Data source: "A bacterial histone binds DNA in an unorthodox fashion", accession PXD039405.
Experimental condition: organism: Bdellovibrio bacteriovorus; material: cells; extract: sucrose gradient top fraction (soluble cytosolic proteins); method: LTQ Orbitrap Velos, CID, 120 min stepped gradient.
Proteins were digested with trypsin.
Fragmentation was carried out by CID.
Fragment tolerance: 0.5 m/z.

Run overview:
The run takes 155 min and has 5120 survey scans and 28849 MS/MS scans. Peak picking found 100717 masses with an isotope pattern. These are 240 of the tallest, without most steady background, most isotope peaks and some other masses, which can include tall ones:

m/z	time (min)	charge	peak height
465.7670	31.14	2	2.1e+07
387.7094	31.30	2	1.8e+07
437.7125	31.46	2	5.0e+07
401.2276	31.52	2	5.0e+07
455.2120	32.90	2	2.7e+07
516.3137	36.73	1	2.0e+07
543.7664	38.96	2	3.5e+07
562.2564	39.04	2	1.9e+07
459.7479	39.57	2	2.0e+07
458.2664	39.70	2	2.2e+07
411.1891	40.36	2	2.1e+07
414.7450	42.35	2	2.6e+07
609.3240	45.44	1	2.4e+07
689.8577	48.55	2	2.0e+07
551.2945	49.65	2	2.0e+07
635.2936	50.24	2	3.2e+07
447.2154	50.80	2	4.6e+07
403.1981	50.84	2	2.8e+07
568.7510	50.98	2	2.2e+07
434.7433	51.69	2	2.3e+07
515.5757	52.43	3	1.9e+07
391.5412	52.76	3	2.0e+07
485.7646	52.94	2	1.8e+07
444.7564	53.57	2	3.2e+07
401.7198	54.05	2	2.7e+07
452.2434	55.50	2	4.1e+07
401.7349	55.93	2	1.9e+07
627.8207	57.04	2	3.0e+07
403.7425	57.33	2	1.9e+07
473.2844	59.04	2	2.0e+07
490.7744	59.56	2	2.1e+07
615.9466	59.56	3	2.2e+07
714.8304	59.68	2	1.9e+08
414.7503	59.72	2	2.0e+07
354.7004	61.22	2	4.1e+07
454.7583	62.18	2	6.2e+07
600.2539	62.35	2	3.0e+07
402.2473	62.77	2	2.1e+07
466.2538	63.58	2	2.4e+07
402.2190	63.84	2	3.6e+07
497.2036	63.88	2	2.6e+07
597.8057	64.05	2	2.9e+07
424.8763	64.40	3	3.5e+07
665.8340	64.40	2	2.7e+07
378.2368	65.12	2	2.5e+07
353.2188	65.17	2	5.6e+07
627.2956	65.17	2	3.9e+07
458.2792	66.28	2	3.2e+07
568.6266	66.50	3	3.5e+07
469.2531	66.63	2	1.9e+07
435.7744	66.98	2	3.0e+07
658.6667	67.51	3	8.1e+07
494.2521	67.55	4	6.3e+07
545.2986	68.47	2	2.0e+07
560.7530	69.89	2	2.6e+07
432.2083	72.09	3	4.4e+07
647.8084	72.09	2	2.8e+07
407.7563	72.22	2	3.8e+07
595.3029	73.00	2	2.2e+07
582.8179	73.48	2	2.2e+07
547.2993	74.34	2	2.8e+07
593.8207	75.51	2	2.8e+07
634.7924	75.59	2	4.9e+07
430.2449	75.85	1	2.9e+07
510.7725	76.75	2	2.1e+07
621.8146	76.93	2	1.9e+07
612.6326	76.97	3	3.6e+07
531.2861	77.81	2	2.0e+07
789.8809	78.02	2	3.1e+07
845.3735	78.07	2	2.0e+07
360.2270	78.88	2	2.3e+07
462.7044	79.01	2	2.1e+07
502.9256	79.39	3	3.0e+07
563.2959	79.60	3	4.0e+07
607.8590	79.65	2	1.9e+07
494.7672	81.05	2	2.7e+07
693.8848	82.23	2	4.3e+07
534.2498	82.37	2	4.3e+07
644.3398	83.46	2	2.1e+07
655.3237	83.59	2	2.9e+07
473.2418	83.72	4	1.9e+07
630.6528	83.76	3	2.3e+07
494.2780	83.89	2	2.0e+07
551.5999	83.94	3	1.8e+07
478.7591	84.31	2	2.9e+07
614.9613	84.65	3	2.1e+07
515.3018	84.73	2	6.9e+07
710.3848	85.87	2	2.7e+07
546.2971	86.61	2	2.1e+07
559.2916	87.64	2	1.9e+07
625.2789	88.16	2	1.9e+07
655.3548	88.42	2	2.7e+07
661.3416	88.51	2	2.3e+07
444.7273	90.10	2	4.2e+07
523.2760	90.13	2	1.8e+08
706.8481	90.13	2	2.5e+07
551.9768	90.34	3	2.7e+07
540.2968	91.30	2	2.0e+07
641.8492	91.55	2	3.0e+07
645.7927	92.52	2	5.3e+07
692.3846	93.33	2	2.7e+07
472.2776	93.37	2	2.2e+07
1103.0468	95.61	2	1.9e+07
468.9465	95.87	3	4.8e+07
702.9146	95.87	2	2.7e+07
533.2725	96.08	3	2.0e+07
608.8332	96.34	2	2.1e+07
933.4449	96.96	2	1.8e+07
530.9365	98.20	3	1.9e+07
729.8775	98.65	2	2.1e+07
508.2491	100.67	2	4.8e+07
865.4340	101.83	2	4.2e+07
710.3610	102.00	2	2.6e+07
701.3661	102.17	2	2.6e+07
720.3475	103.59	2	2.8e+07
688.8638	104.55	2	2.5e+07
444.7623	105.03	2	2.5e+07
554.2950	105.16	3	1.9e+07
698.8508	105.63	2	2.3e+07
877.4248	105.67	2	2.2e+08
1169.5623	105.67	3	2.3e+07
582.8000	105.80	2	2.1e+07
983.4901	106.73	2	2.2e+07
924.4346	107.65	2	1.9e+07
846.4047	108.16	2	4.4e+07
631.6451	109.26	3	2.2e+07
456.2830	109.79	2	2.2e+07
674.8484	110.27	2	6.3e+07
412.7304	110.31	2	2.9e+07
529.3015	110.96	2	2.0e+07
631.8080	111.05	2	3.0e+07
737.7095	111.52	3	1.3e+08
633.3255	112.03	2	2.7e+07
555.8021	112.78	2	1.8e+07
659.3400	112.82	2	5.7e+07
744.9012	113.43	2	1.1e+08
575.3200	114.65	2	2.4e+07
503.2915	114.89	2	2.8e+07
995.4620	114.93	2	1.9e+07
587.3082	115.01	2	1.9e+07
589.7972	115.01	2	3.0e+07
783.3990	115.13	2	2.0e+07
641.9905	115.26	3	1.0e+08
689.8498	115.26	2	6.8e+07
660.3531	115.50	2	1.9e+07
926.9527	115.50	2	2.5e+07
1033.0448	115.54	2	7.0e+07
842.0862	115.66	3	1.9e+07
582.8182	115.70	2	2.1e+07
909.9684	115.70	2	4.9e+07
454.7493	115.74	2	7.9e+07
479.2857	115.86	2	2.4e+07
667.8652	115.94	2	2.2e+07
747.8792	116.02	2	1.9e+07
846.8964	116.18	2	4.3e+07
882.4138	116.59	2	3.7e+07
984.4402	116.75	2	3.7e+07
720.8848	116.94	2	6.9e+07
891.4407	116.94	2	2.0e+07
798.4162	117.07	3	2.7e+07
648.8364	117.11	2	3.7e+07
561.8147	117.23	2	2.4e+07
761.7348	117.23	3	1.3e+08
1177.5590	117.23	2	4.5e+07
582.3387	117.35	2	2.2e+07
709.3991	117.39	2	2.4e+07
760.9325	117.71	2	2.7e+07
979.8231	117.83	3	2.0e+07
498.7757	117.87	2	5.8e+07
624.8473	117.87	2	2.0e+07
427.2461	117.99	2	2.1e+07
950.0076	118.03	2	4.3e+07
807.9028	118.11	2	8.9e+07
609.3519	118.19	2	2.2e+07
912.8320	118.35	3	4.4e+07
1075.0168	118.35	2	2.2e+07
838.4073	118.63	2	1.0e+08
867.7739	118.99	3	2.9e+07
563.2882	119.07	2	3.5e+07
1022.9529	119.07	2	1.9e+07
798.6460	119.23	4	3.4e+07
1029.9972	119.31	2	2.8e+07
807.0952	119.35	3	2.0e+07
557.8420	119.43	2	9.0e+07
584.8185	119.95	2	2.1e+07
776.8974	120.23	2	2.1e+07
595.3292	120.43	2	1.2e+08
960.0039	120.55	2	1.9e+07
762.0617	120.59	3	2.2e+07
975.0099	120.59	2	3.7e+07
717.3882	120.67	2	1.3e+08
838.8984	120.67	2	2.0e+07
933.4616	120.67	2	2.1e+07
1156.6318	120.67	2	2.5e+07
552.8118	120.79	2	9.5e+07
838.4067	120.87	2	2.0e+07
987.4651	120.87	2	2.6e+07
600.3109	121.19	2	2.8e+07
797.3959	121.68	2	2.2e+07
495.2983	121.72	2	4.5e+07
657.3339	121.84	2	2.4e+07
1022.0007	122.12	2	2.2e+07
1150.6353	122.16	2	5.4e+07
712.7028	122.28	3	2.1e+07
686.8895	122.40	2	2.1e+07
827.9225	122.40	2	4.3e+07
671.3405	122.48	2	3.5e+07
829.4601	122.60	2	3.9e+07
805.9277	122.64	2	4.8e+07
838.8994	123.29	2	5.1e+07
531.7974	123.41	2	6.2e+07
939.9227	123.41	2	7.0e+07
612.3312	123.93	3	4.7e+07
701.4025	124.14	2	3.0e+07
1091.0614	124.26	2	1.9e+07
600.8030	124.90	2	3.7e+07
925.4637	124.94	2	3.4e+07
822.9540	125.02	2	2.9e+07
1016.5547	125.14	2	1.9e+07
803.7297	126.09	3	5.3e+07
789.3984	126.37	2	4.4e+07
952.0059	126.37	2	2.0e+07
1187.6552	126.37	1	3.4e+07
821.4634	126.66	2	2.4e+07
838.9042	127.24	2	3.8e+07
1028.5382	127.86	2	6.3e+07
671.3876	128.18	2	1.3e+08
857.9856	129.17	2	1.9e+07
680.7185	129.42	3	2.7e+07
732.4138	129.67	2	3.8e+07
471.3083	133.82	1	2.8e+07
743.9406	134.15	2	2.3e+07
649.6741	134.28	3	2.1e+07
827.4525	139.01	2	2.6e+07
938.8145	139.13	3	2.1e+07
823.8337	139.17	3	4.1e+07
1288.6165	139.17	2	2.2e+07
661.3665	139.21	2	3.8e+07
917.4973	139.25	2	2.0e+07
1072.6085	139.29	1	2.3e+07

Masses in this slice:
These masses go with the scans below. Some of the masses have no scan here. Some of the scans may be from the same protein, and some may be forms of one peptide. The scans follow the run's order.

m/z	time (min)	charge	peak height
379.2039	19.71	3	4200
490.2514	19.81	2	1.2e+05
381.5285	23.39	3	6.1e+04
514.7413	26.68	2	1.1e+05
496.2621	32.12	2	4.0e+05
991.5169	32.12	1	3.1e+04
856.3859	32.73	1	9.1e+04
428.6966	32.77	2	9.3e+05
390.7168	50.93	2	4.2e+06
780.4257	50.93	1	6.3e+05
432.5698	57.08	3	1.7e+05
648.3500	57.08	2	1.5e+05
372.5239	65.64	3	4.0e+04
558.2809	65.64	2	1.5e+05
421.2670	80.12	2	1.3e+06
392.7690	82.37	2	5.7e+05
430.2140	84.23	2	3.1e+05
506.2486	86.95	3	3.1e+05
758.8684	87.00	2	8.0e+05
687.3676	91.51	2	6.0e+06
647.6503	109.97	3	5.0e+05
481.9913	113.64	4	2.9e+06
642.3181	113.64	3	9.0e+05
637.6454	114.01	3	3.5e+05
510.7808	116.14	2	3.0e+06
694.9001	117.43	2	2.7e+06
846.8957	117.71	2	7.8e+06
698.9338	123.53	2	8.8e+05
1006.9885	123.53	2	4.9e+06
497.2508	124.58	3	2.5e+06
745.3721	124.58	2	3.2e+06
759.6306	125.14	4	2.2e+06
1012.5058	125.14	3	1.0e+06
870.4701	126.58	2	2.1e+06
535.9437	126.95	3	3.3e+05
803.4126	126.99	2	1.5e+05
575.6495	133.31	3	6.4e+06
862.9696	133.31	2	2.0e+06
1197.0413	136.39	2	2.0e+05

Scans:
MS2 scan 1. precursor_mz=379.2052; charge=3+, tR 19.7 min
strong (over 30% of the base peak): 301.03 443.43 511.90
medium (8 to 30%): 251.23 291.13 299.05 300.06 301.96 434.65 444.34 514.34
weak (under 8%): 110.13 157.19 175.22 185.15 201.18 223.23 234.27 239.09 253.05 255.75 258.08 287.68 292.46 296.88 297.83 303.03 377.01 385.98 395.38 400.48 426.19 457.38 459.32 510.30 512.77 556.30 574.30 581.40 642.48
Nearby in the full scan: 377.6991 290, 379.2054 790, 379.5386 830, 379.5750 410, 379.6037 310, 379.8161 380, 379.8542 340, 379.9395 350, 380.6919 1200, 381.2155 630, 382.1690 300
Assignments:
m/z 175.22: y1
m/z 457.38: y4
m/z 514.34: y5
m/z 642.48: y6
m/z 385.98: y7^2
m/z 443.43: y8^2
m/z 511.90: y9^2
m/z 251.23: b2
m/z 157.19: y1-H2O
m/z 223.23: a2
m/z 434.65: y8-H2O^2 or y8-NH3^2
m/z 110.13: immonium H
Potential peptides:
- IHDQQGGPKR	0.99

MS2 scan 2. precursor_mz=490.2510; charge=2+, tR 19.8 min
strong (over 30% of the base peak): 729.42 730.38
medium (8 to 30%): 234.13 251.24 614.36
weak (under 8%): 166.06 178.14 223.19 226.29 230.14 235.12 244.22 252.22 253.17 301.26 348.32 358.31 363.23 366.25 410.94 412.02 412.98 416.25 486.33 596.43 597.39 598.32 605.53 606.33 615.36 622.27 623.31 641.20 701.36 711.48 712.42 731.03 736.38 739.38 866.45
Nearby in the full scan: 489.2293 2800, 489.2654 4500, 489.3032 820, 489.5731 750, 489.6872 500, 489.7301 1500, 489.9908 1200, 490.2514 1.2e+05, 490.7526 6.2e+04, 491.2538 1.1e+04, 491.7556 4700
Compared with scan 1, this peptide measures about 156.11 Da lighter. Shared peaks include that scan's b2. Moved by the same mass: scan 1's y4 to 301.26 (y3 here), y5 to 358.31 (y4 here).
Assignments:
m/z 244.22: y2
m/z 301.26: y3
m/z 358.31: y4
m/z 614.36: y6
m/z 729.42: y7
m/z 866.45: y8
m/z 251.24: b2
m/z 366.25: b3
m/z 736.38: b7
m/z 596.43: y6-H2O
m/z 597.39: y6-NH3
m/z 712.42: y7-NH3
m/z 234.13: b2-NH3
m/z 348.32: b3-H2O
m/z 223.19: a2
m/z 598.32: y6-NH3 iso1
m/z 615.36: y6 iso1
m/z 730.38: y7 iso1
Potential peptides:
- IHDQQGGPK	0.99

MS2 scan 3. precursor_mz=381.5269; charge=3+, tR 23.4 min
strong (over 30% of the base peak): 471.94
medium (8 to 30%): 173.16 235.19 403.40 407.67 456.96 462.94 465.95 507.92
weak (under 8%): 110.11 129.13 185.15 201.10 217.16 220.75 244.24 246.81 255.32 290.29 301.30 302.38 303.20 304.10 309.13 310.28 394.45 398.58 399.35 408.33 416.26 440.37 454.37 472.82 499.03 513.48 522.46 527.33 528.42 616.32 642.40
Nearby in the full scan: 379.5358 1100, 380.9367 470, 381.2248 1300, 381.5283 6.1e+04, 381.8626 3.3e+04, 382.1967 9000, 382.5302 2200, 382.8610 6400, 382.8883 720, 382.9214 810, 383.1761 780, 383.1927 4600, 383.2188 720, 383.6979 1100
Assignments:
m/z 303.20: y2
m/z 440.37: y3
m/z 527.33: y4
m/z 642.40: y5
m/z 403.40: y6^2
m/z 471.94: y7^2
m/z 201.10: b2
m/z 616.32: b5
m/z 462.94: y7-H2O^2
m/z 173.16: a2
m/z 310.28: a3
m/z 110.11: immonium H
Potential peptides:
- SIHYN[+0.9840]SHRK	0.98

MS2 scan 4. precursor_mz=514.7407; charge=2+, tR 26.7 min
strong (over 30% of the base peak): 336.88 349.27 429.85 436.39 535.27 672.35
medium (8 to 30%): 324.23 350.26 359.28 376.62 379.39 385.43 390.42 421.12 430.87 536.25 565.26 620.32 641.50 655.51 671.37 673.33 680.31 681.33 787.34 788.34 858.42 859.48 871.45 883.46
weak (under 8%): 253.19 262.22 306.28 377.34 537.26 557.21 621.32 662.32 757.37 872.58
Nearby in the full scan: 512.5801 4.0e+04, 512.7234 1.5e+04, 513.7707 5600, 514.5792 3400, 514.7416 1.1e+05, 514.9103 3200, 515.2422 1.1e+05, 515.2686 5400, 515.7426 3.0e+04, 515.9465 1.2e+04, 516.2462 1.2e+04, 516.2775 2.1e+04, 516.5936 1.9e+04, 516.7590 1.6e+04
Assignments:
m/z 262.22: y2
m/z 349.27: y3
m/z 535.27: y5
m/z 672.35: y6
m/z 336.88: y6^2
m/z 787.34: y7
m/z 858.42: y8
m/z 429.85: y8^2
m/z 565.26: b6
m/z 680.31: b7
m/z 662.32: b7-H2O
m/z 350.26: y3 iso1
m/z 536.25: y5 iso1
m/z 673.33: y6 iso1
m/z 681.33: b7 iso1
m/z 788.34: y7 iso1
m/z 859.48: y8 iso1
Potential peptides:
- GLADHADSSR	0.99

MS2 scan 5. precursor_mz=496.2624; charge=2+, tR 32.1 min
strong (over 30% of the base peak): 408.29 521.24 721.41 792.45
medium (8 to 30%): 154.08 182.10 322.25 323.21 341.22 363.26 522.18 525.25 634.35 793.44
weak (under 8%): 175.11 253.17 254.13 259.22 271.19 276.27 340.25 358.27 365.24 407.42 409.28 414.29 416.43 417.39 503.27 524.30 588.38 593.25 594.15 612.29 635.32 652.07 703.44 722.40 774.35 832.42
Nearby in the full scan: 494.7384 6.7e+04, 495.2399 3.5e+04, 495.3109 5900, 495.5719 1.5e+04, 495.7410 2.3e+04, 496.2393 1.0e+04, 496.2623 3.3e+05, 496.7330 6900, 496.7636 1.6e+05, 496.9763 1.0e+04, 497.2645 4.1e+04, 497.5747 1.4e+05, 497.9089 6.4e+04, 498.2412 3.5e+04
Assignments:
m/z 175.11: y1
m/z 276.27: y2
m/z 363.26: y3
m/z 521.24: y5
m/z 634.35: y6
m/z 721.41: y7
m/z 792.45: y8
m/z 271.19: b3
m/z 358.27: b4
m/z 259.22: y2-NH3
m/z 503.27: y5-H2O
m/z 703.44: y7-H2O
m/z 774.35: y8-H2O
m/z 182.10: b2-H2O
m/z 253.17: b3-H2O
m/z 340.25: b4-H2O
m/z 341.22: b4-NH3
m/z 524.30: b6-H2O
m/z 525.25: b6-NH3
m/z 612.29: b7-NH3
m/z 522.18: y5 iso1
m/z 635.32: y6 iso1
m/z 722.40: y7 iso1
m/z 793.44: y8 iso1
Potential peptides:
- QAASLASSTR	0.99

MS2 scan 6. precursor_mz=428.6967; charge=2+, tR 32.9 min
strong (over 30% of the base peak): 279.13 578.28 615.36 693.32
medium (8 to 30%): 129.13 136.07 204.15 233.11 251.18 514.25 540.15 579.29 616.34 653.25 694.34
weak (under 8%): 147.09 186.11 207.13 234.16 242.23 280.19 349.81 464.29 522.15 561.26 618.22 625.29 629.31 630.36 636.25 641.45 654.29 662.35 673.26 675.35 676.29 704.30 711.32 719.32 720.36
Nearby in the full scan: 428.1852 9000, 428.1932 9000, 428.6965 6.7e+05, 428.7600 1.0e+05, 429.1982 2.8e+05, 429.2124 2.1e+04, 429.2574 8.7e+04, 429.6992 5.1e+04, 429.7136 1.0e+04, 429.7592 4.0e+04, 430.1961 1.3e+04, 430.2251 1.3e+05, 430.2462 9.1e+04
Assignments:
m/z 147.09: y1
m/z 204.15: y2
m/z 464.29: y4
m/z 233.11: y4^2
m/z 578.28: y5
m/z 693.32: y6
m/z 279.13: b2
m/z 540.15: b4
m/z 653.25: b5
m/z 129.13: y1-H2O
m/z 186.11: y2-H2O
m/z 561.26: y5-NH3
m/z 675.35: y6-H2O
m/z 676.29: y6-NH3
m/z 522.15: b4-H2O
m/z 636.25: b5-NH3
m/z 251.18: a2
m/z 625.29: a5
m/z 579.29: y5 iso1
m/z 654.29: b5 iso1
m/z 694.34: y6 iso1
Potential peptides:
- YDNM[+15.9949]IGK	0.99

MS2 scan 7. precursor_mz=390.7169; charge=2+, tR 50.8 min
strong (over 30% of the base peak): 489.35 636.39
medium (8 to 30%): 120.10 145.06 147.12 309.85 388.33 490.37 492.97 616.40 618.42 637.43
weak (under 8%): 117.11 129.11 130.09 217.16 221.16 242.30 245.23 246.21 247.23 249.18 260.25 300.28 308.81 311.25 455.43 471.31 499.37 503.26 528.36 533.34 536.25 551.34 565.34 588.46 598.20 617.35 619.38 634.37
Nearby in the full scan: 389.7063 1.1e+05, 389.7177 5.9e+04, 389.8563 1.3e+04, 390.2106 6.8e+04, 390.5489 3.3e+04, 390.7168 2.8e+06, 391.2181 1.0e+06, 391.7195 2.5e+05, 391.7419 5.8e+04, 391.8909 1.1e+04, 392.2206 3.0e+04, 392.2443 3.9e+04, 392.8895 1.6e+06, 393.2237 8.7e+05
Assignments:
m/z 147.12: y1
m/z 260.25: y2
m/z 388.33: y4
m/z 489.35: y5
m/z 636.39: y6
m/z 145.06: b2
m/z 634.37: b7
m/z 129.11: y1-H2O
m/z 130.09: y1-NH3
m/z 242.30: y2-H2O
m/z 471.31: y5-H2O
m/z 618.42: y6-H2O
m/z 309.85: y6-H2O^2
m/z 503.26: b6-H2O
m/z 616.40: b7-H2O
m/z 117.11: a2
m/z 120.10: immonium F
m/z 490.37: y5 iso1
m/z 637.43: y6 iso1
Potential peptides:
- GSFTGALK	0.98

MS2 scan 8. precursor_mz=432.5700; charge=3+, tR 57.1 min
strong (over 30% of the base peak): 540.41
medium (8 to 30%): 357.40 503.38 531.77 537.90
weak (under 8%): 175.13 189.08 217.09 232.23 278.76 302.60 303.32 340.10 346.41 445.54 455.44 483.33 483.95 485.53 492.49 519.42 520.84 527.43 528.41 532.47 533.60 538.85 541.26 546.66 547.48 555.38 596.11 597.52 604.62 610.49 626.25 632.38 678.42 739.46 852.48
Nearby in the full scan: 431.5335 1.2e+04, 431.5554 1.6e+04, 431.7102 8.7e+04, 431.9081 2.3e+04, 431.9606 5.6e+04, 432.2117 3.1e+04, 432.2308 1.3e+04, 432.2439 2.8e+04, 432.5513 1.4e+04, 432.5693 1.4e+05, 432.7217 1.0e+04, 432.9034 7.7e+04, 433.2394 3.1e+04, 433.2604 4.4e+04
Assignments:
m/z 626.25: y5
m/z 739.46: y6
m/z 852.48: y7
m/z 483.33: y8^2
m/z 540.41: y9^2
m/z 217.09: b2
m/z 189.08: a2
m/z 531.77: y9-NH3^2 or y9-H2O^2
Potential peptides:
- SENILIVHENK	0.99

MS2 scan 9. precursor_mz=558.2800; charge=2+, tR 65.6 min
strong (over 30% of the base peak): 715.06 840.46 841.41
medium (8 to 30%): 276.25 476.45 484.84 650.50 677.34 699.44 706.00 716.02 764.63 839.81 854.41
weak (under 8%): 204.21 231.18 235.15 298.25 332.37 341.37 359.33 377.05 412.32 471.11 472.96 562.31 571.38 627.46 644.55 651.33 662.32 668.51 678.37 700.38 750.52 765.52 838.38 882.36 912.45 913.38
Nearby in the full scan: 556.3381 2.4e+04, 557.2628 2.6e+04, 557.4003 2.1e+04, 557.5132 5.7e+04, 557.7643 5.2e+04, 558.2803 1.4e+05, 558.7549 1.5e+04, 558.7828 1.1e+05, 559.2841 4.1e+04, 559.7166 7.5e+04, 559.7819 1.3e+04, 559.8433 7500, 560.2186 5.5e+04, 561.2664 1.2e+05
Assignments:
m/z 204.21: y2
m/z 562.31: y5
m/z 677.34: y6
m/z 840.46: y7
m/z 484.84: y8^2
m/z 276.25: b2
m/z 912.45: b7
m/z 678.37: y6 iso1
m/z 841.41: y7 iso1
m/z 913.38: b7 iso1
Potential peptides:
- FKYDNMIGK	0.90

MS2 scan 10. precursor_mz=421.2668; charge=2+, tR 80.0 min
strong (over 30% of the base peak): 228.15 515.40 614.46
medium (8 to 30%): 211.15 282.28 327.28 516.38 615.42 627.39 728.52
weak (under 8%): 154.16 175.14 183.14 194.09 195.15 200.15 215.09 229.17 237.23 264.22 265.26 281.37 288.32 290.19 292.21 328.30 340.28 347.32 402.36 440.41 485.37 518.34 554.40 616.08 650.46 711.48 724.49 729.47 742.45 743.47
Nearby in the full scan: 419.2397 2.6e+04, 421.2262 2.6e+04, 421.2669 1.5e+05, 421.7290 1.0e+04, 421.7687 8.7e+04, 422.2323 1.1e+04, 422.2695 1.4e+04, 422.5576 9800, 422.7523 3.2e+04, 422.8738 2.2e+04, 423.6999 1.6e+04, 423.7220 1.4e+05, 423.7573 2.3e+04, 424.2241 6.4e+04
Assignments:
m/z 175.14: y1
m/z 288.32: y2
m/z 515.40: y4
m/z 614.46: y5
m/z 728.52: y6
m/z 228.15: b2
m/z 327.28: b3
m/z 440.41: b4
m/z 211.15: b2-NH3
m/z 200.15: a2
m/z 516.38: y4 iso1
m/z 615.42: y5 iso1
m/z 729.47: y6 iso1
Potential peptides:
- LNVINIR	0.99

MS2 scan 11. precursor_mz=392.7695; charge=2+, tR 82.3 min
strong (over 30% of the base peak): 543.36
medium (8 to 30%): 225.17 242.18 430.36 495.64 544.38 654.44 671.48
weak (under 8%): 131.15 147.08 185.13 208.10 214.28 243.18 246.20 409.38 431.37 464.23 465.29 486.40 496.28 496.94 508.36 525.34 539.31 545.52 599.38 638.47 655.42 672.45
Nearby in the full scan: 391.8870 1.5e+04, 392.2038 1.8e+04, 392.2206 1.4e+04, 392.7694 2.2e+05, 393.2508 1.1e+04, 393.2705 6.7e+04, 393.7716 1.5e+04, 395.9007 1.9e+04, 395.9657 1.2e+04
Assignments:
m/z 147.08: y1
m/z 246.20: y2
m/z 430.36: y4
m/z 543.36: y5
m/z 671.48: y6
m/z 242.18: b2
m/z 638.47: b6
m/z 654.44: y6-NH3
m/z 225.17: b2-NH3
m/z 431.37: y4 iso1
m/z 544.38: y5 iso1
m/z 655.42: y6-NH3 iso1
m/z 672.45: y6 iso1
Potential peptides:
- LQIALVK	0.98

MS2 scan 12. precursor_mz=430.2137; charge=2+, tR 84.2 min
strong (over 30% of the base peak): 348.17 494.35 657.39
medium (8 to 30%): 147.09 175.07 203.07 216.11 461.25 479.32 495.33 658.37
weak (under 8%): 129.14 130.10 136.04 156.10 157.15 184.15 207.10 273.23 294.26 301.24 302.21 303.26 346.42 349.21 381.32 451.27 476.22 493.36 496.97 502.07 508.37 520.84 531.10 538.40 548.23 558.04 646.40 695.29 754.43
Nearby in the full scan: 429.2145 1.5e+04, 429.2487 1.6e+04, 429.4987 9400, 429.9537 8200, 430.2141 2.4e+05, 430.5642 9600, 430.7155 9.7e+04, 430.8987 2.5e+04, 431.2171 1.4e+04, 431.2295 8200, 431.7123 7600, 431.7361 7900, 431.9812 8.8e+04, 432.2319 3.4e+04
Assignments:
m/z 147.09: y1
m/z 294.26: y2
m/z 381.32: y3
m/z 494.35: y4
m/z 657.39: y5
m/z 203.07: b2
m/z 479.32: b4
m/z 129.14: y1-H2O
m/z 130.10: y1-NH3
m/z 348.17: b3-H2O
m/z 461.25: b4-H2O
m/z 548.23: b5-H2O
m/z 695.29: b6-H2O
m/z 175.07: a2
m/z 451.27: a4
m/z 136.04: immonium Y
m/z 495.33: y4 iso1
m/z 658.37: y5 iso1
Potential peptides:
- DSYISFK	0.99

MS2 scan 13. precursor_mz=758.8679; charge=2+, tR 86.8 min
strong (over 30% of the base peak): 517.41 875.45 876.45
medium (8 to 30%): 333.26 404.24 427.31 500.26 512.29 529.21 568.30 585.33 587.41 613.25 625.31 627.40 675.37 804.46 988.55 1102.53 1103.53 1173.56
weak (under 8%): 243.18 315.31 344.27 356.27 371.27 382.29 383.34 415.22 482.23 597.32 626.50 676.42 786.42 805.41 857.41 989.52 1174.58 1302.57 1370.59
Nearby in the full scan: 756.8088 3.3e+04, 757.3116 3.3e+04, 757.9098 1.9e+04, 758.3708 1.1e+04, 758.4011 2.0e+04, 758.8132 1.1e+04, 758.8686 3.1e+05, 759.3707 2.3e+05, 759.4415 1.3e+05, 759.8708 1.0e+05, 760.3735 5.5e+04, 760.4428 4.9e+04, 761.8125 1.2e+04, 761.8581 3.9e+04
Assignments:
m/z 383.34: y3
m/z 512.29: y4
m/z 675.37: y5
m/z 804.46: y6
m/z 875.45: y7
m/z 988.55: y8
m/z 1102.53: y9
m/z 1173.56: y10
m/z 587.41: y10^2
m/z 1302.57: y11
m/z 344.27: b3
m/z 415.22: b4
m/z 529.21: b5
m/z 1370.59: b12
m/z 786.42: y6-H2O
m/z 857.41: y7-H2O
m/z 625.31: b6-NH3
m/z 626.50: b6-NH3 iso1
m/z 676.42: y5 iso1
m/z 805.41: y6 iso1
m/z 876.45: y7 iso1
m/z 989.52: y8 iso1
m/z 1103.53: y9 iso1
m/z 1174.58: y10 iso1
Potential peptides:
- DVEANIAEYEVHK	0.99

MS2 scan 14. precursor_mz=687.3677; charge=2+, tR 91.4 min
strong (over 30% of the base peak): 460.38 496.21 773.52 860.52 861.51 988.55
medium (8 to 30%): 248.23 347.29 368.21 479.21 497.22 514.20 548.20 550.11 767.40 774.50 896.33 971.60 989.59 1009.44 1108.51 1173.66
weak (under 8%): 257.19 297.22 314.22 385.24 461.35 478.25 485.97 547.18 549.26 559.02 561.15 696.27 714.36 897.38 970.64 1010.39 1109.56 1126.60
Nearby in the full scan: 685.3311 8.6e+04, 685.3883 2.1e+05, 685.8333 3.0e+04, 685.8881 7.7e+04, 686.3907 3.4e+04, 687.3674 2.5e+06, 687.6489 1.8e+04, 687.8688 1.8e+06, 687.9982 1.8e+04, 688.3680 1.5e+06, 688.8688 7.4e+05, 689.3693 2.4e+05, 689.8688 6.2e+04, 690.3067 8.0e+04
Assignments:
m/z 248.23: y2
m/z 347.29: y3
m/z 460.38: y4
m/z 773.52: y7
m/z 860.52: y8
m/z 988.55: y9
m/z 559.02: y10^2
m/z 1173.66: y11
m/z 514.20: b5
m/z 714.36: b7
m/z 1126.60: b11
m/z 970.64: y9-H2O
m/z 971.60: y9-NH3
m/z 485.97: y9-H2O^2
m/z 368.21: b4-H2O
m/z 496.21: b5-H2O
m/z 696.27: b7-H2O
m/z 767.40: b8-H2O
m/z 896.33: b9-H2O
m/z 1009.44: b10-H2O
m/z 1108.51: b11-H2O
m/z 461.35: y4 iso1
m/z 774.50: y7 iso1
m/z 861.51: y8 iso1
m/z 989.59: y9 iso1
m/z 1010.39: b10-H2O iso1
Potential peptides:
- EAGQQSIAELVTK	0.99

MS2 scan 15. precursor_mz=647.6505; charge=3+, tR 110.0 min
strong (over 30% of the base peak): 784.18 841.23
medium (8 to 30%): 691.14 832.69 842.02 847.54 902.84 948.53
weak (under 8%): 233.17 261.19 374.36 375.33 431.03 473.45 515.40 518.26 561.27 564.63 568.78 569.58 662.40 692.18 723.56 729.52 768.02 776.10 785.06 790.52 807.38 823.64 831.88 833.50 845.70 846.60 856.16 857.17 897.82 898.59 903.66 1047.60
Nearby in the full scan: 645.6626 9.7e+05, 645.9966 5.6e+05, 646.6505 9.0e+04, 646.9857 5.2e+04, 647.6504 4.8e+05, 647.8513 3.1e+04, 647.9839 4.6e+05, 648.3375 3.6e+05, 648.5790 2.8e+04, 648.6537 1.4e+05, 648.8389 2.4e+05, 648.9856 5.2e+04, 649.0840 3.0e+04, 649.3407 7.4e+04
Assignments:
m/z 374.36: y3
m/z 473.45: y4
m/z 723.56: y6
m/z 431.03: y7^2
m/z 568.78: y9^2
m/z 691.14: y11^2
m/z 784.18: y12^2
m/z 561.27: b4
m/z 233.17: a2
m/z 832.69: b13-NH3^2 or y13-NH3^2
m/z 841.23: y13^2 or b13^2
Potential peptides:
- M[+15.9949]INWDEFEHIHVINK	0.99

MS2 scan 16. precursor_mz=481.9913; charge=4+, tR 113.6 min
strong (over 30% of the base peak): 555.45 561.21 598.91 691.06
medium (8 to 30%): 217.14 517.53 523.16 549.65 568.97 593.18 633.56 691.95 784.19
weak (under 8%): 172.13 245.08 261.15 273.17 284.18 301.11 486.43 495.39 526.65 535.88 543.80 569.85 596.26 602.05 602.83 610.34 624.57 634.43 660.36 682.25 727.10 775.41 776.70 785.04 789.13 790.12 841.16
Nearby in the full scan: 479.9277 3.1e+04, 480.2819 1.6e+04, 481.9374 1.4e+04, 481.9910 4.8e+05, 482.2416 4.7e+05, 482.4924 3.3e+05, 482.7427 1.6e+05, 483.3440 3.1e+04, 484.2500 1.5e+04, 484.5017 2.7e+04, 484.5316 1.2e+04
Against scan 15, this peptide measures about 15.99 Da lighter. Recurring here: that scan's y9^2, y11^2 and y12^2.
Assignments:
m/z 261.15: y2
m/z 610.34: y5
m/z 495.39: y8^2
m/z 568.97: y9^2
m/z 633.56: y10^2
m/z 691.06: y11^2
m/z 784.19: y12^2
m/z 523.16: y12^3
m/z 841.16: y13^2
m/z 561.21: y13^3
m/z 598.91: y14^3
m/z 245.08: b2
m/z 660.36: b5
m/z 789.13: b6
m/z 602.05: b9^2
m/z 776.70: b12^2
m/z 217.14: a2
m/z 790.12: b6 iso1
Potential peptides:
- MINWDEFEHIHVINK	0.99

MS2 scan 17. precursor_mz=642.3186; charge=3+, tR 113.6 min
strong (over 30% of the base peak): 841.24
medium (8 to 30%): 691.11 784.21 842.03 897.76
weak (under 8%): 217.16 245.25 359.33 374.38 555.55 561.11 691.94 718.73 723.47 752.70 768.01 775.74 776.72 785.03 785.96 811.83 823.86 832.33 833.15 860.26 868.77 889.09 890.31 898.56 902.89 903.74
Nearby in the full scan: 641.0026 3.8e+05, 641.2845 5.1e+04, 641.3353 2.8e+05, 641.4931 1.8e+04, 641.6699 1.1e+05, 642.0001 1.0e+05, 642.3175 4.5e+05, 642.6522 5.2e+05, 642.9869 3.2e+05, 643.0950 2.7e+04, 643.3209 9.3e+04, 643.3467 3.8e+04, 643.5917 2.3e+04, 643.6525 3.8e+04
Same neutral mass as scan 16, in a different charge state and at about the same time. The peaks in common include scan 16's b2, b12^2, y11^2, y12^2 and y13^2.
Assignments:
m/z 691.11: y11^2
m/z 784.21: y12^2
m/z 841.24: y13^2
m/z 897.76: y14^2
m/z 245.25: b2
m/z 776.72: b12^2
m/z 217.16: a2
Potential peptides:
- MINWDEFEHIHVINK	0.99

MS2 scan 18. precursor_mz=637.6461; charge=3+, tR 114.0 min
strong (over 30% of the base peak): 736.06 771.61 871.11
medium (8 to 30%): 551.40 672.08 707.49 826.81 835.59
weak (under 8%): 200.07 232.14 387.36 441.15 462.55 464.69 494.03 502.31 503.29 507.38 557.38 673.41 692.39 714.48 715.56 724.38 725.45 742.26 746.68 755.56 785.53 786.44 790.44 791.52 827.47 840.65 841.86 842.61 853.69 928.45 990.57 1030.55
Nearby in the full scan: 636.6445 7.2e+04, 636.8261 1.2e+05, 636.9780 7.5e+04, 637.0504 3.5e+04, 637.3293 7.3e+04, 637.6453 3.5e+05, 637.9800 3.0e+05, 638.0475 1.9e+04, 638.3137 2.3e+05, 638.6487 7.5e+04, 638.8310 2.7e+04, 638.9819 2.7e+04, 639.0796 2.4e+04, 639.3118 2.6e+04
Assignments:
m/z 232.14: y2
m/z 692.39: y6
m/z 791.52: y7
m/z 928.45: y8
m/z 464.69: y8^2
m/z 672.08: y11^2
m/z 707.49: y12^2
m/z 736.06: y13^2
m/z 771.61: y14^2
m/z 835.59: y15^2
m/z 871.11: y16^2
m/z 441.15: b5
m/z 840.65: b16^2
m/z 551.40: b7-H2O or y15-H2O^3
m/z 826.81: y15-H2O^2 or y15-NH3^2
Potential peptides:
- AVAQAGADWIHVDVMDGR	0.99

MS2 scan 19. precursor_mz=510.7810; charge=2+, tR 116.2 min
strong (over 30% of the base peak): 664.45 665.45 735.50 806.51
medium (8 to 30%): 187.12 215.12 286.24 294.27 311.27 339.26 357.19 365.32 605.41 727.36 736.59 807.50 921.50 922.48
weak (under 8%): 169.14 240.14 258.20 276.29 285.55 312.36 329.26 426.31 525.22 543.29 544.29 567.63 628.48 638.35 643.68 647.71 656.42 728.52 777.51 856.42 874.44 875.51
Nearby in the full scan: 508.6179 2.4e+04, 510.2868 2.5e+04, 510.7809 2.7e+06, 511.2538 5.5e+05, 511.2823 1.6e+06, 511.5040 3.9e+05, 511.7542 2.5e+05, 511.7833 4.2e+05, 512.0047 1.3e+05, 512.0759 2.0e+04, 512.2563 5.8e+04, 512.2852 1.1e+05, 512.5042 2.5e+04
Assignments:
m/z 294.27: y2
m/z 365.32: y3
m/z 664.45: y5
m/z 735.50: y6
m/z 806.51: y7
m/z 921.50: y8
m/z 215.12: b2
m/z 286.24: b3
m/z 357.19: b4
m/z 543.29: b5
m/z 656.42: b6
m/z 727.36: b7
m/z 874.44: b8
m/z 276.29: y2-H2O
m/z 339.26: b4-H2O
m/z 525.22: b5-H2O
m/z 638.35: b6-H2O
m/z 856.42: b8-H2O
m/z 187.12: a2
m/z 258.20: a3
m/z 329.26: a4
m/z 628.48: a6
m/z 544.29: b5 iso1
m/z 665.45: y5 iso1
m/z 728.52: b7 iso1
m/z 736.59: y6 iso1
m/z 807.50: y7 iso1
m/z 875.51: b8 iso1
m/z 922.48: y8 iso1
Potential peptides:
- VDAAWLAFK	0.99

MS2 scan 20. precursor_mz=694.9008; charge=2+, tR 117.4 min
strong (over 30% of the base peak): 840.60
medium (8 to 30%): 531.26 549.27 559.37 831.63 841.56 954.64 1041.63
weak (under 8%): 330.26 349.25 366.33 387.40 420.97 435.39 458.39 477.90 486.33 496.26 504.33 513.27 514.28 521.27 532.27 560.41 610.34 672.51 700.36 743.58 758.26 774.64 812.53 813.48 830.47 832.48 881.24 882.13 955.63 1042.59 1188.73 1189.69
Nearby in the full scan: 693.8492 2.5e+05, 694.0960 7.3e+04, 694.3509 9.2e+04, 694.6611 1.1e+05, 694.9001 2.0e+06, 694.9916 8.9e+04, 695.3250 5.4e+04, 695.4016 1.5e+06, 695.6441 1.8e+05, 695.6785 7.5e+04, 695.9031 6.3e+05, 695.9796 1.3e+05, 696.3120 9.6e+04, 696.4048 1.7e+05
Assignments:
m/z 387.40: y3
m/z 458.39: y4
m/z 559.37: y5
m/z 672.51: y6
m/z 743.58: y7
m/z 840.60: y8
m/z 420.97: y8^2
m/z 954.64: y9
m/z 477.90: y9^2
m/z 1041.63: y10
m/z 1188.73: y11
m/z 549.27: b5
m/z 830.47: b8
m/z 330.26: b3-H2O
m/z 531.26: b5-H2O
m/z 700.36: b7-NH3
m/z 812.53: b8-H2O
m/z 813.48: b8-NH3
m/z 560.41: y5 iso1
m/z 841.56: y8 iso1
m/z 955.63: y9 iso1
m/z 1042.59: y10 iso1
m/z 1189.69: y11 iso1
Potential peptides:
- VTFSNPAITALVR	0.99

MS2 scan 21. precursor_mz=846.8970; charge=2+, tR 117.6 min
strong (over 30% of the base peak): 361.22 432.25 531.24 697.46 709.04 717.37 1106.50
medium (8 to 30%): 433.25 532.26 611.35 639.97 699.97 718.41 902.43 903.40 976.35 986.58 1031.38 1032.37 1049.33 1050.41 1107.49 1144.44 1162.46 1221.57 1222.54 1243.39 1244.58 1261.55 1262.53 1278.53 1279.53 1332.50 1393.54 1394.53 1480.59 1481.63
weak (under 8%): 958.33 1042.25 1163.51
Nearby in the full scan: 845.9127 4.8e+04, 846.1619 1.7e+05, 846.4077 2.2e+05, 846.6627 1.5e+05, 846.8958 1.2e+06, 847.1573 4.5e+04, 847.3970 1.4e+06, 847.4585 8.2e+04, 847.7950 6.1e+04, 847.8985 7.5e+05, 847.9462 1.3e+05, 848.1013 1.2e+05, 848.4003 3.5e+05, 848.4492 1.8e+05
Assignments: nothing assigned
Potential peptides: unknown

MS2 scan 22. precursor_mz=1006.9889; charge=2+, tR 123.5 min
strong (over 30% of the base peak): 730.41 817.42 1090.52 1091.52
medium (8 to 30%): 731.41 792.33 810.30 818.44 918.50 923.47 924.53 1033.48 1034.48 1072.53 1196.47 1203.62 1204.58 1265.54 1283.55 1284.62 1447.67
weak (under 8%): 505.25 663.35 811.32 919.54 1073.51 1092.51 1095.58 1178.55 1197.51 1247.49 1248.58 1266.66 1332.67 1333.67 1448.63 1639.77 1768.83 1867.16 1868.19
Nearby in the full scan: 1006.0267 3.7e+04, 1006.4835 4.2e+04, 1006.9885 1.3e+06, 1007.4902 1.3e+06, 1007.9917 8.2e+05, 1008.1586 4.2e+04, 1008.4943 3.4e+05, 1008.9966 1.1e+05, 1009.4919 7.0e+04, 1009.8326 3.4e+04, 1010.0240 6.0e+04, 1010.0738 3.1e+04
Assignments:
m/z 505.25: y4
m/z 730.41: y6
m/z 817.42: y7
m/z 918.50: y8
m/z 1033.48: y9
m/z 1090.52: y10
m/z 1203.62: y11
m/z 1332.67: y12
m/z 1447.67: y13
m/z 810.30: b7
m/z 923.47: b8
m/z 1095.58: b10
m/z 1196.47: b11
m/z 1283.55: b12
m/z 1639.77: b15
m/z 1072.53: y10-H2O
m/z 663.35: b6-H2O
m/z 792.33: b7-H2O
m/z 1178.55: b11-H2O
m/z 1265.54: b12-H2O
m/z 731.41: y6 iso1
m/z 811.32: b7 iso1
m/z 818.44: y7 iso1
m/z 919.54: y8 iso1
m/z 924.53: b8 iso1
m/z 1034.48: y9 iso1
m/z 1091.52: y10 iso1
m/z 1197.51: b11 iso1
m/z 1204.58: y11 iso1
m/z 1266.66: b12-H2O iso1
m/z 1284.62: b12 iso1
m/z 1333.67: y12 iso1
m/z 1448.63: y13 iso1
Potential peptides:
- GTFFLDEIGDTSPQMQVK	0.99

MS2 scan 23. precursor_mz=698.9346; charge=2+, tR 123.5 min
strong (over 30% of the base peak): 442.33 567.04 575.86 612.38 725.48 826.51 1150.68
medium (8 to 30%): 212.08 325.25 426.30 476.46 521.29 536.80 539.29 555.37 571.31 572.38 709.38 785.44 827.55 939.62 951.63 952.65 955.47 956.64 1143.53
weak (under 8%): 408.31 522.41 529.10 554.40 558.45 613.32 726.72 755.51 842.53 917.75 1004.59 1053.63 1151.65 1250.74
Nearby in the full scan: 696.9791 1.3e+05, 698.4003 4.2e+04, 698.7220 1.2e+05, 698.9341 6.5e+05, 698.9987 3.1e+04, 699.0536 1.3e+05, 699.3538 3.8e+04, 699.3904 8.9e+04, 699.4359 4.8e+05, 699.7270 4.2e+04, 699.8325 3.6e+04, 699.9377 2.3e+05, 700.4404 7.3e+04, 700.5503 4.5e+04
Assignments:
m/z 442.33: y4
m/z 555.37: y5
m/z 612.38: y6
m/z 725.48: y7
m/z 826.51: y8
m/z 939.62: y9
m/z 1053.63: y10
m/z 1150.68: y11
m/z 575.86: y11^2
m/z 571.31: b5
m/z 785.44: b7
m/z 842.53: b8
m/z 955.47: b9
m/z 1151.65: b11
m/z 1250.74: b12
m/z 567.04: y11-H2O^2
m/z 554.40: b5-NH3
m/z 613.32: y6 iso1
m/z 827.55: y8 iso1
m/z 956.64: b9 iso1
Potential peptides:
- FVPNITIGIPVVK	0.99

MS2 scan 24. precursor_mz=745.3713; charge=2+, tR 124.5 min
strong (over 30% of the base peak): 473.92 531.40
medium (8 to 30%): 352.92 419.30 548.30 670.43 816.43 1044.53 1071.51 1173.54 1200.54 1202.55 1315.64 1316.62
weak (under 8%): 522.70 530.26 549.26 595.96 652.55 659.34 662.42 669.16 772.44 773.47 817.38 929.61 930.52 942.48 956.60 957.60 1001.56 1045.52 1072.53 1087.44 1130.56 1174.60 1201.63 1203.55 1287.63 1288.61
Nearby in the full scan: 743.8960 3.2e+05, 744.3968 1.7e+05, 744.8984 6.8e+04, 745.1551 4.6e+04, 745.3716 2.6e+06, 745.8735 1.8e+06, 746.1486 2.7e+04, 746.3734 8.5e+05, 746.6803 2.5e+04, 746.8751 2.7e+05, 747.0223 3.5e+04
Assignments:
m/z 419.30: y3
m/z 548.30: y4
m/z 473.92: y7^2
m/z 531.40: y8^2
m/z 595.96: y9^2
m/z 652.55: y10^2
m/z 942.48: b8
m/z 1071.51: b9
m/z 1202.55: b10
m/z 1315.64: b11
m/z 530.26: y4-H2O
m/z 816.43: y6-NH3
m/z 929.61: y7-NH3
m/z 1044.53: y8-NH3
m/z 1173.54: y9-NH3
m/z 1287.63: a11
m/z 549.26: y4 iso1
m/z 817.38: y6-NH3 iso1
m/z 930.52: y7-NH3 iso1
m/z 1045.52: y8-NH3 iso1
m/z 1072.53: b9 iso1
m/z 1203.55: b10 iso1
m/z 1316.62: b11 iso1
Potential peptides:
- DALEDLEREMIR	0.99

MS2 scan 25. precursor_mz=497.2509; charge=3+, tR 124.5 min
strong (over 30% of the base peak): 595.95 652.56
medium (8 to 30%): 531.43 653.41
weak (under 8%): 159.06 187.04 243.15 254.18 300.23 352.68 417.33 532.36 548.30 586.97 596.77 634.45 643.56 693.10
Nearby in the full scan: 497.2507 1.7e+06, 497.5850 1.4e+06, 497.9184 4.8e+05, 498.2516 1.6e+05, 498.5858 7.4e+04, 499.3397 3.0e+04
Same neutral mass as scan 24, at another charge and at about the same time. Recurring here: scan 24's y8^2, y9^2 and y10^2.
Assignments:
m/z 531.43: y8^2
m/z 595.95: y9^2
m/z 652.56: y10^2
m/z 187.04: b2
m/z 300.23: b3
m/z 586.97: y9-H2O^2
m/z 159.06: a2
Potential peptides:
- DALEDLEREMIR	0.99

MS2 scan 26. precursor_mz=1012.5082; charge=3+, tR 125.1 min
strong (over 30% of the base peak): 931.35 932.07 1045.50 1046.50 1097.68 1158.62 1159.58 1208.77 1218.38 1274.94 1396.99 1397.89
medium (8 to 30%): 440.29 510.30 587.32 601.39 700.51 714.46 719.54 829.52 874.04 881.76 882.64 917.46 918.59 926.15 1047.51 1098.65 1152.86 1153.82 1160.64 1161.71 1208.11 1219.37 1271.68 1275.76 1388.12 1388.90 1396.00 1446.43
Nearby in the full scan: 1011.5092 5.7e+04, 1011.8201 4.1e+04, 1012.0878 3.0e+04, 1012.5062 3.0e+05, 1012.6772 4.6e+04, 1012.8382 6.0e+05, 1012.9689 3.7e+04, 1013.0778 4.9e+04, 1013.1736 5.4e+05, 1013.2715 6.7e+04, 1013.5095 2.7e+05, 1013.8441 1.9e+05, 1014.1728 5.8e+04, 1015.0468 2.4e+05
Assignments:
m/z 440.29: y4
m/z 587.32: y5
m/z 700.51: y6
m/z 829.52: y7
m/z 1045.50: y9
m/z 1158.62: y10
m/z 1271.68: y11
m/z 881.76: y15^2
m/z 917.46: y16^2
m/z 1097.68: y19^2
m/z 1161.71: y20^2
m/z 1218.38: y21^2
m/z 1274.94: y22^2
m/z 1396.99: y24^2
m/z 601.39: b5
m/z 714.46: b6
m/z 1396.00: b24^2
m/z 874.04: b15-H2O^2
m/z 1046.50: y9 iso1
m/z 1159.58: y10 iso1
Potential peptides:
- DKPFIIQNC[+57.0215]SAFNDNLLESELFGHVK	0.99

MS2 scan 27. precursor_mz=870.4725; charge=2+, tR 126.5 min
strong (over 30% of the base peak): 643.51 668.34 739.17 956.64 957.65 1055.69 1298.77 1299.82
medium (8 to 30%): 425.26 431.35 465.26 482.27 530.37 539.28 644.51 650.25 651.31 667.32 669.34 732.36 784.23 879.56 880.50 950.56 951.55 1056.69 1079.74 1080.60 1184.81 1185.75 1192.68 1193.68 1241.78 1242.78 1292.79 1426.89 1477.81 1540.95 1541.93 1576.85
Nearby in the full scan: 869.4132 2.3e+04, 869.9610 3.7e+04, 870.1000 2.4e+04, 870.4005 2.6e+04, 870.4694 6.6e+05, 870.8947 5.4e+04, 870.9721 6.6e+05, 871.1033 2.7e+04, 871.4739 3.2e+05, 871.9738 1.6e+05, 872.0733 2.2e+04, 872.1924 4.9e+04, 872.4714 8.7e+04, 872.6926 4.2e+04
Assignments:
m/z 431.35: y4
m/z 530.37: y5
m/z 643.51: y6
m/z 956.64: y9
m/z 1055.69: y10
m/z 1184.81: y11
m/z 1241.78: y12
m/z 1298.77: y13
m/z 650.25: y13^2
m/z 1426.89: y14
m/z 1540.95: y15
m/z 425.26: b4-NH3
m/z 482.27: b5-NH3
m/z 539.28: b6-NH3
m/z 667.32: b7-H2O
m/z 668.34: b7-NH3
m/z 879.56: b9-H2O
m/z 880.50: b9-NH3
m/z 950.56: b10-H2O
m/z 951.55: b10-NH3
m/z 1192.68: b12-H2O
m/z 1292.79: b13-NH3
m/z 1477.81: b15-NH3
m/z 1576.85: b16-NH3
m/z 644.51: y6 iso1
m/z 669.34: b7-NH3 iso1
m/z 957.65: y9 iso1
m/z 1056.69: y10 iso1
m/z 1185.75: y11 iso1
m/z 1242.78: y12 iso1
m/z 1299.82: y13 iso1
m/z 1541.93: y15 iso1
Potential peptides:
- QANQGGEVLAEIVNAVK	0.99

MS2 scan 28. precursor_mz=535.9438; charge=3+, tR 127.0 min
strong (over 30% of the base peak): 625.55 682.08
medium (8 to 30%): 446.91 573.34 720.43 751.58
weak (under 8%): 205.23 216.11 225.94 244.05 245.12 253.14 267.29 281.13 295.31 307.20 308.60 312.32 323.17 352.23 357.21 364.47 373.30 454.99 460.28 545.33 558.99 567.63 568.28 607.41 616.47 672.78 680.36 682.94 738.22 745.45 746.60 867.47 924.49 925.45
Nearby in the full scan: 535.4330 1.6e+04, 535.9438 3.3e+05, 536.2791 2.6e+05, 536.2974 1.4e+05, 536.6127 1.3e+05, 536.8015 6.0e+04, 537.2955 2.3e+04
Assignments:
m/z 616.47: y5
m/z 745.45: y6
m/z 446.91: y7^2
m/z 625.55: y10^2
m/z 682.08: y11^2
m/z 746.60: y12^2
m/z 244.05: b2
m/z 573.34: a5
Potential peptides:
- NELDEIFEALREK	0.99

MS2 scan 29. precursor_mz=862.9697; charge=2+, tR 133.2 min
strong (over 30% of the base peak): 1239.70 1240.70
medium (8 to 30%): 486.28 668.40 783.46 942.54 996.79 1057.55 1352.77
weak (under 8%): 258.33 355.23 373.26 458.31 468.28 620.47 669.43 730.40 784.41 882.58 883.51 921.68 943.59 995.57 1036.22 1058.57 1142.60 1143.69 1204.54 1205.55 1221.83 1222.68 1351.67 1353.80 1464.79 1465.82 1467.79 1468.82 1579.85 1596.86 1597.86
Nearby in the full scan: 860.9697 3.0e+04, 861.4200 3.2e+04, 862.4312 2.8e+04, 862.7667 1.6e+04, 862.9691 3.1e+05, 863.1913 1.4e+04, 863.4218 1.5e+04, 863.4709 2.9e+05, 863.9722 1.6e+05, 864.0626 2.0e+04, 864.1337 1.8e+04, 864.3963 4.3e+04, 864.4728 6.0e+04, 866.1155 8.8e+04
Assignments:
m/z 668.40: y5
m/z 783.46: y6
m/z 882.58: y7
m/z 995.57: y8
m/z 1142.60: y9
m/z 1239.70: y10
m/z 620.47: y10^2
m/z 1352.77: y11
m/z 1467.79: y12
m/z 1596.86: y13
m/z 258.33: b2
m/z 373.26: b3
m/z 486.28: b4
m/z 730.40: b6
m/z 942.54: b8
m/z 1057.55: b9
m/z 1204.54: b10
m/z 1351.67: b11
m/z 1464.79: b12
m/z 1222.68: y10-NH3
m/z 1579.85: y13-NH3
m/z 355.23: b3-H2O
m/z 468.28: b4-H2O
m/z 458.31: a4
m/z 669.43: y5 iso1
m/z 784.41: y6 iso1
m/z 883.51: y7 iso1
m/z 943.59: b8 iso1
m/z 1058.57: b9 iso1
m/z 1143.69: y9 iso1
m/z 1205.55: b10 iso1
m/z 1240.70: y10 iso1
m/z 1353.80: y11 iso1
m/z 1465.82: b12 iso1
m/z 1468.82: y12 iso1
m/z 1597.86: y13 iso1
Potential peptides:
- KEDIPFLVDFFLNK	0.99

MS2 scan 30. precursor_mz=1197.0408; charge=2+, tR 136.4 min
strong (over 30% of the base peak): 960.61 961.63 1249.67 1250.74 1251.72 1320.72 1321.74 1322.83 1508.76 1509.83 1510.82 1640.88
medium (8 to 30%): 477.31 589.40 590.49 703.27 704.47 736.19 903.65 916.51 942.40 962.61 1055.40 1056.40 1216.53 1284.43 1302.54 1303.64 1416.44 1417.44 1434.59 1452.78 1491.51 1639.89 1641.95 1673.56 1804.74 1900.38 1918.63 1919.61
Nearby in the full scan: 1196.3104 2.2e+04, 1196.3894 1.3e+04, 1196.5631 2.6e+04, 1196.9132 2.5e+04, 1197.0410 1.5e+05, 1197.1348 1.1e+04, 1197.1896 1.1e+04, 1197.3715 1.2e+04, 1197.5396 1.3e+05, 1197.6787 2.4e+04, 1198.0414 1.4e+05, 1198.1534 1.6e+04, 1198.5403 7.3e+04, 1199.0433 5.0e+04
Assignments: nothing assigned
Potential peptides: no confident match

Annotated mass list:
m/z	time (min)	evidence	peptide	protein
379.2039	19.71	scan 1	IHDQQGGPKR	nifA
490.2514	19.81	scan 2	IHDQQGGPK	nifA
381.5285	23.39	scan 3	SIHYN[+0.9840]SHRK	nifA
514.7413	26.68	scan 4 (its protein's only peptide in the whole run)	GLADHADSSR	Phosphoglycerol transferase (Q6MK39) (rests on one peptide)
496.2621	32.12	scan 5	QAASLASSTR	mcp
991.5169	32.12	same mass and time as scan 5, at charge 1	QAASLASSTR	mcp
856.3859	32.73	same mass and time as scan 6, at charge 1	YDNM[+15.9949]IGK	nifA
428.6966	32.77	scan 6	YDNM[+15.9949]IGK	nifA
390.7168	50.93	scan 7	GSFTGALK	nifA
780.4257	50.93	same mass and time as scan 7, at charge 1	GSFTGALK	nifA
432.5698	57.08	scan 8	SENILIVHENK	smpB
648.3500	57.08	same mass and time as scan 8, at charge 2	SENILIVHENK	smpB
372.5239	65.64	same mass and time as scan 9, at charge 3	FKYDNMIGK	nifA
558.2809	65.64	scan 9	FKYDNMIGK	nifA
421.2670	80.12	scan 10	LNVINIR	nifA
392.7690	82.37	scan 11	LQIALVK	smpB
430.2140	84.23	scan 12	DSYISFK	smpB
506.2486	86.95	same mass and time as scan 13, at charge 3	DVEANIAEYEVHK	mcp
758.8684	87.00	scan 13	DVEANIAEYEVHK	mcp
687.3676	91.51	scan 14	EAGQQSIAELVTK	nifA
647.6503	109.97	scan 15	M[+15.9949]INWDEFEHIHVINK	nifA
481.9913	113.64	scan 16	MINWDEFEHIHVINK	nifA
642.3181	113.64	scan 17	MINWDEFEHIHVINK	nifA
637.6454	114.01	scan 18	AVAQAGADWIHVDVMDGR	rpe
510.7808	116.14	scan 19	VDAAWLAFK	mcp
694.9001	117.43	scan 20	VTFSNPAITALVR	nifA
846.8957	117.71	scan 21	unassigned	-
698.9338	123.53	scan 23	FVPNITIGIPVVK	rpe
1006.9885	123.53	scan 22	GTFFLDEIGDTSPQMQVK	nifA
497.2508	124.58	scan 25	DALEDLEREMIR	nifA
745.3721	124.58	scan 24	DALEDLEREMIR	nifA
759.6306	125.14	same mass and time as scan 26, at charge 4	DKPFIIQNC[+57.0215]SAFNDNLLESELFGHVK	nifA
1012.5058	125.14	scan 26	DKPFIIQNC[+57.0215]SAFNDNLLESELFGHVK	nifA
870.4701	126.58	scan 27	QANQGGEVLAEIVNAVK	mcp
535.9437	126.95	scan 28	NELDEIFEALREK	smpB
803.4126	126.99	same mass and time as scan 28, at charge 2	NELDEIFEALREK	smpB
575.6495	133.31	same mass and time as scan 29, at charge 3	KEDIPFLVDFFLNK	nifA
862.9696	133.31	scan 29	KEDIPFLVDFFLNK	nifA
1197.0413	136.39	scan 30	unassigned	-

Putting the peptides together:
- Scans 1, 2, 3, 6, 7, 9, 10, 14, 15, 16, 17, 20, 22, 24, 25, 26 and 29: 14 peptides of Nitrogen fixation specific regulatory protein NifA (nifA, Q6MRD2). These scans cover residues 18-32, 62-74, 76-88, 213-221, 258-300, 312-329, 379-385, 393-416 and 484-495 of its 535 residues.
- Scans 5, 13, 19 and 27: 4 peptides of Mcp protein (mcp, Q6MPC5). These scans cover residues 87-99, 118-126, 283-292 and 392-408 of its 511 residues.
- Scans 8, 11, 12 and 28: 4 peptides of SsrA-binding protein (smpB, Q6MQ46). These scans cover residues 2-12, 47-53, 88-100 and 118-124 of its 152 residues.
- Scans 18 and 23: 2 peptides of Ribulose-phosphate 3-epimerase (rpe, Q6MJL8). These scans cover residues 20-50 of its 210 residues.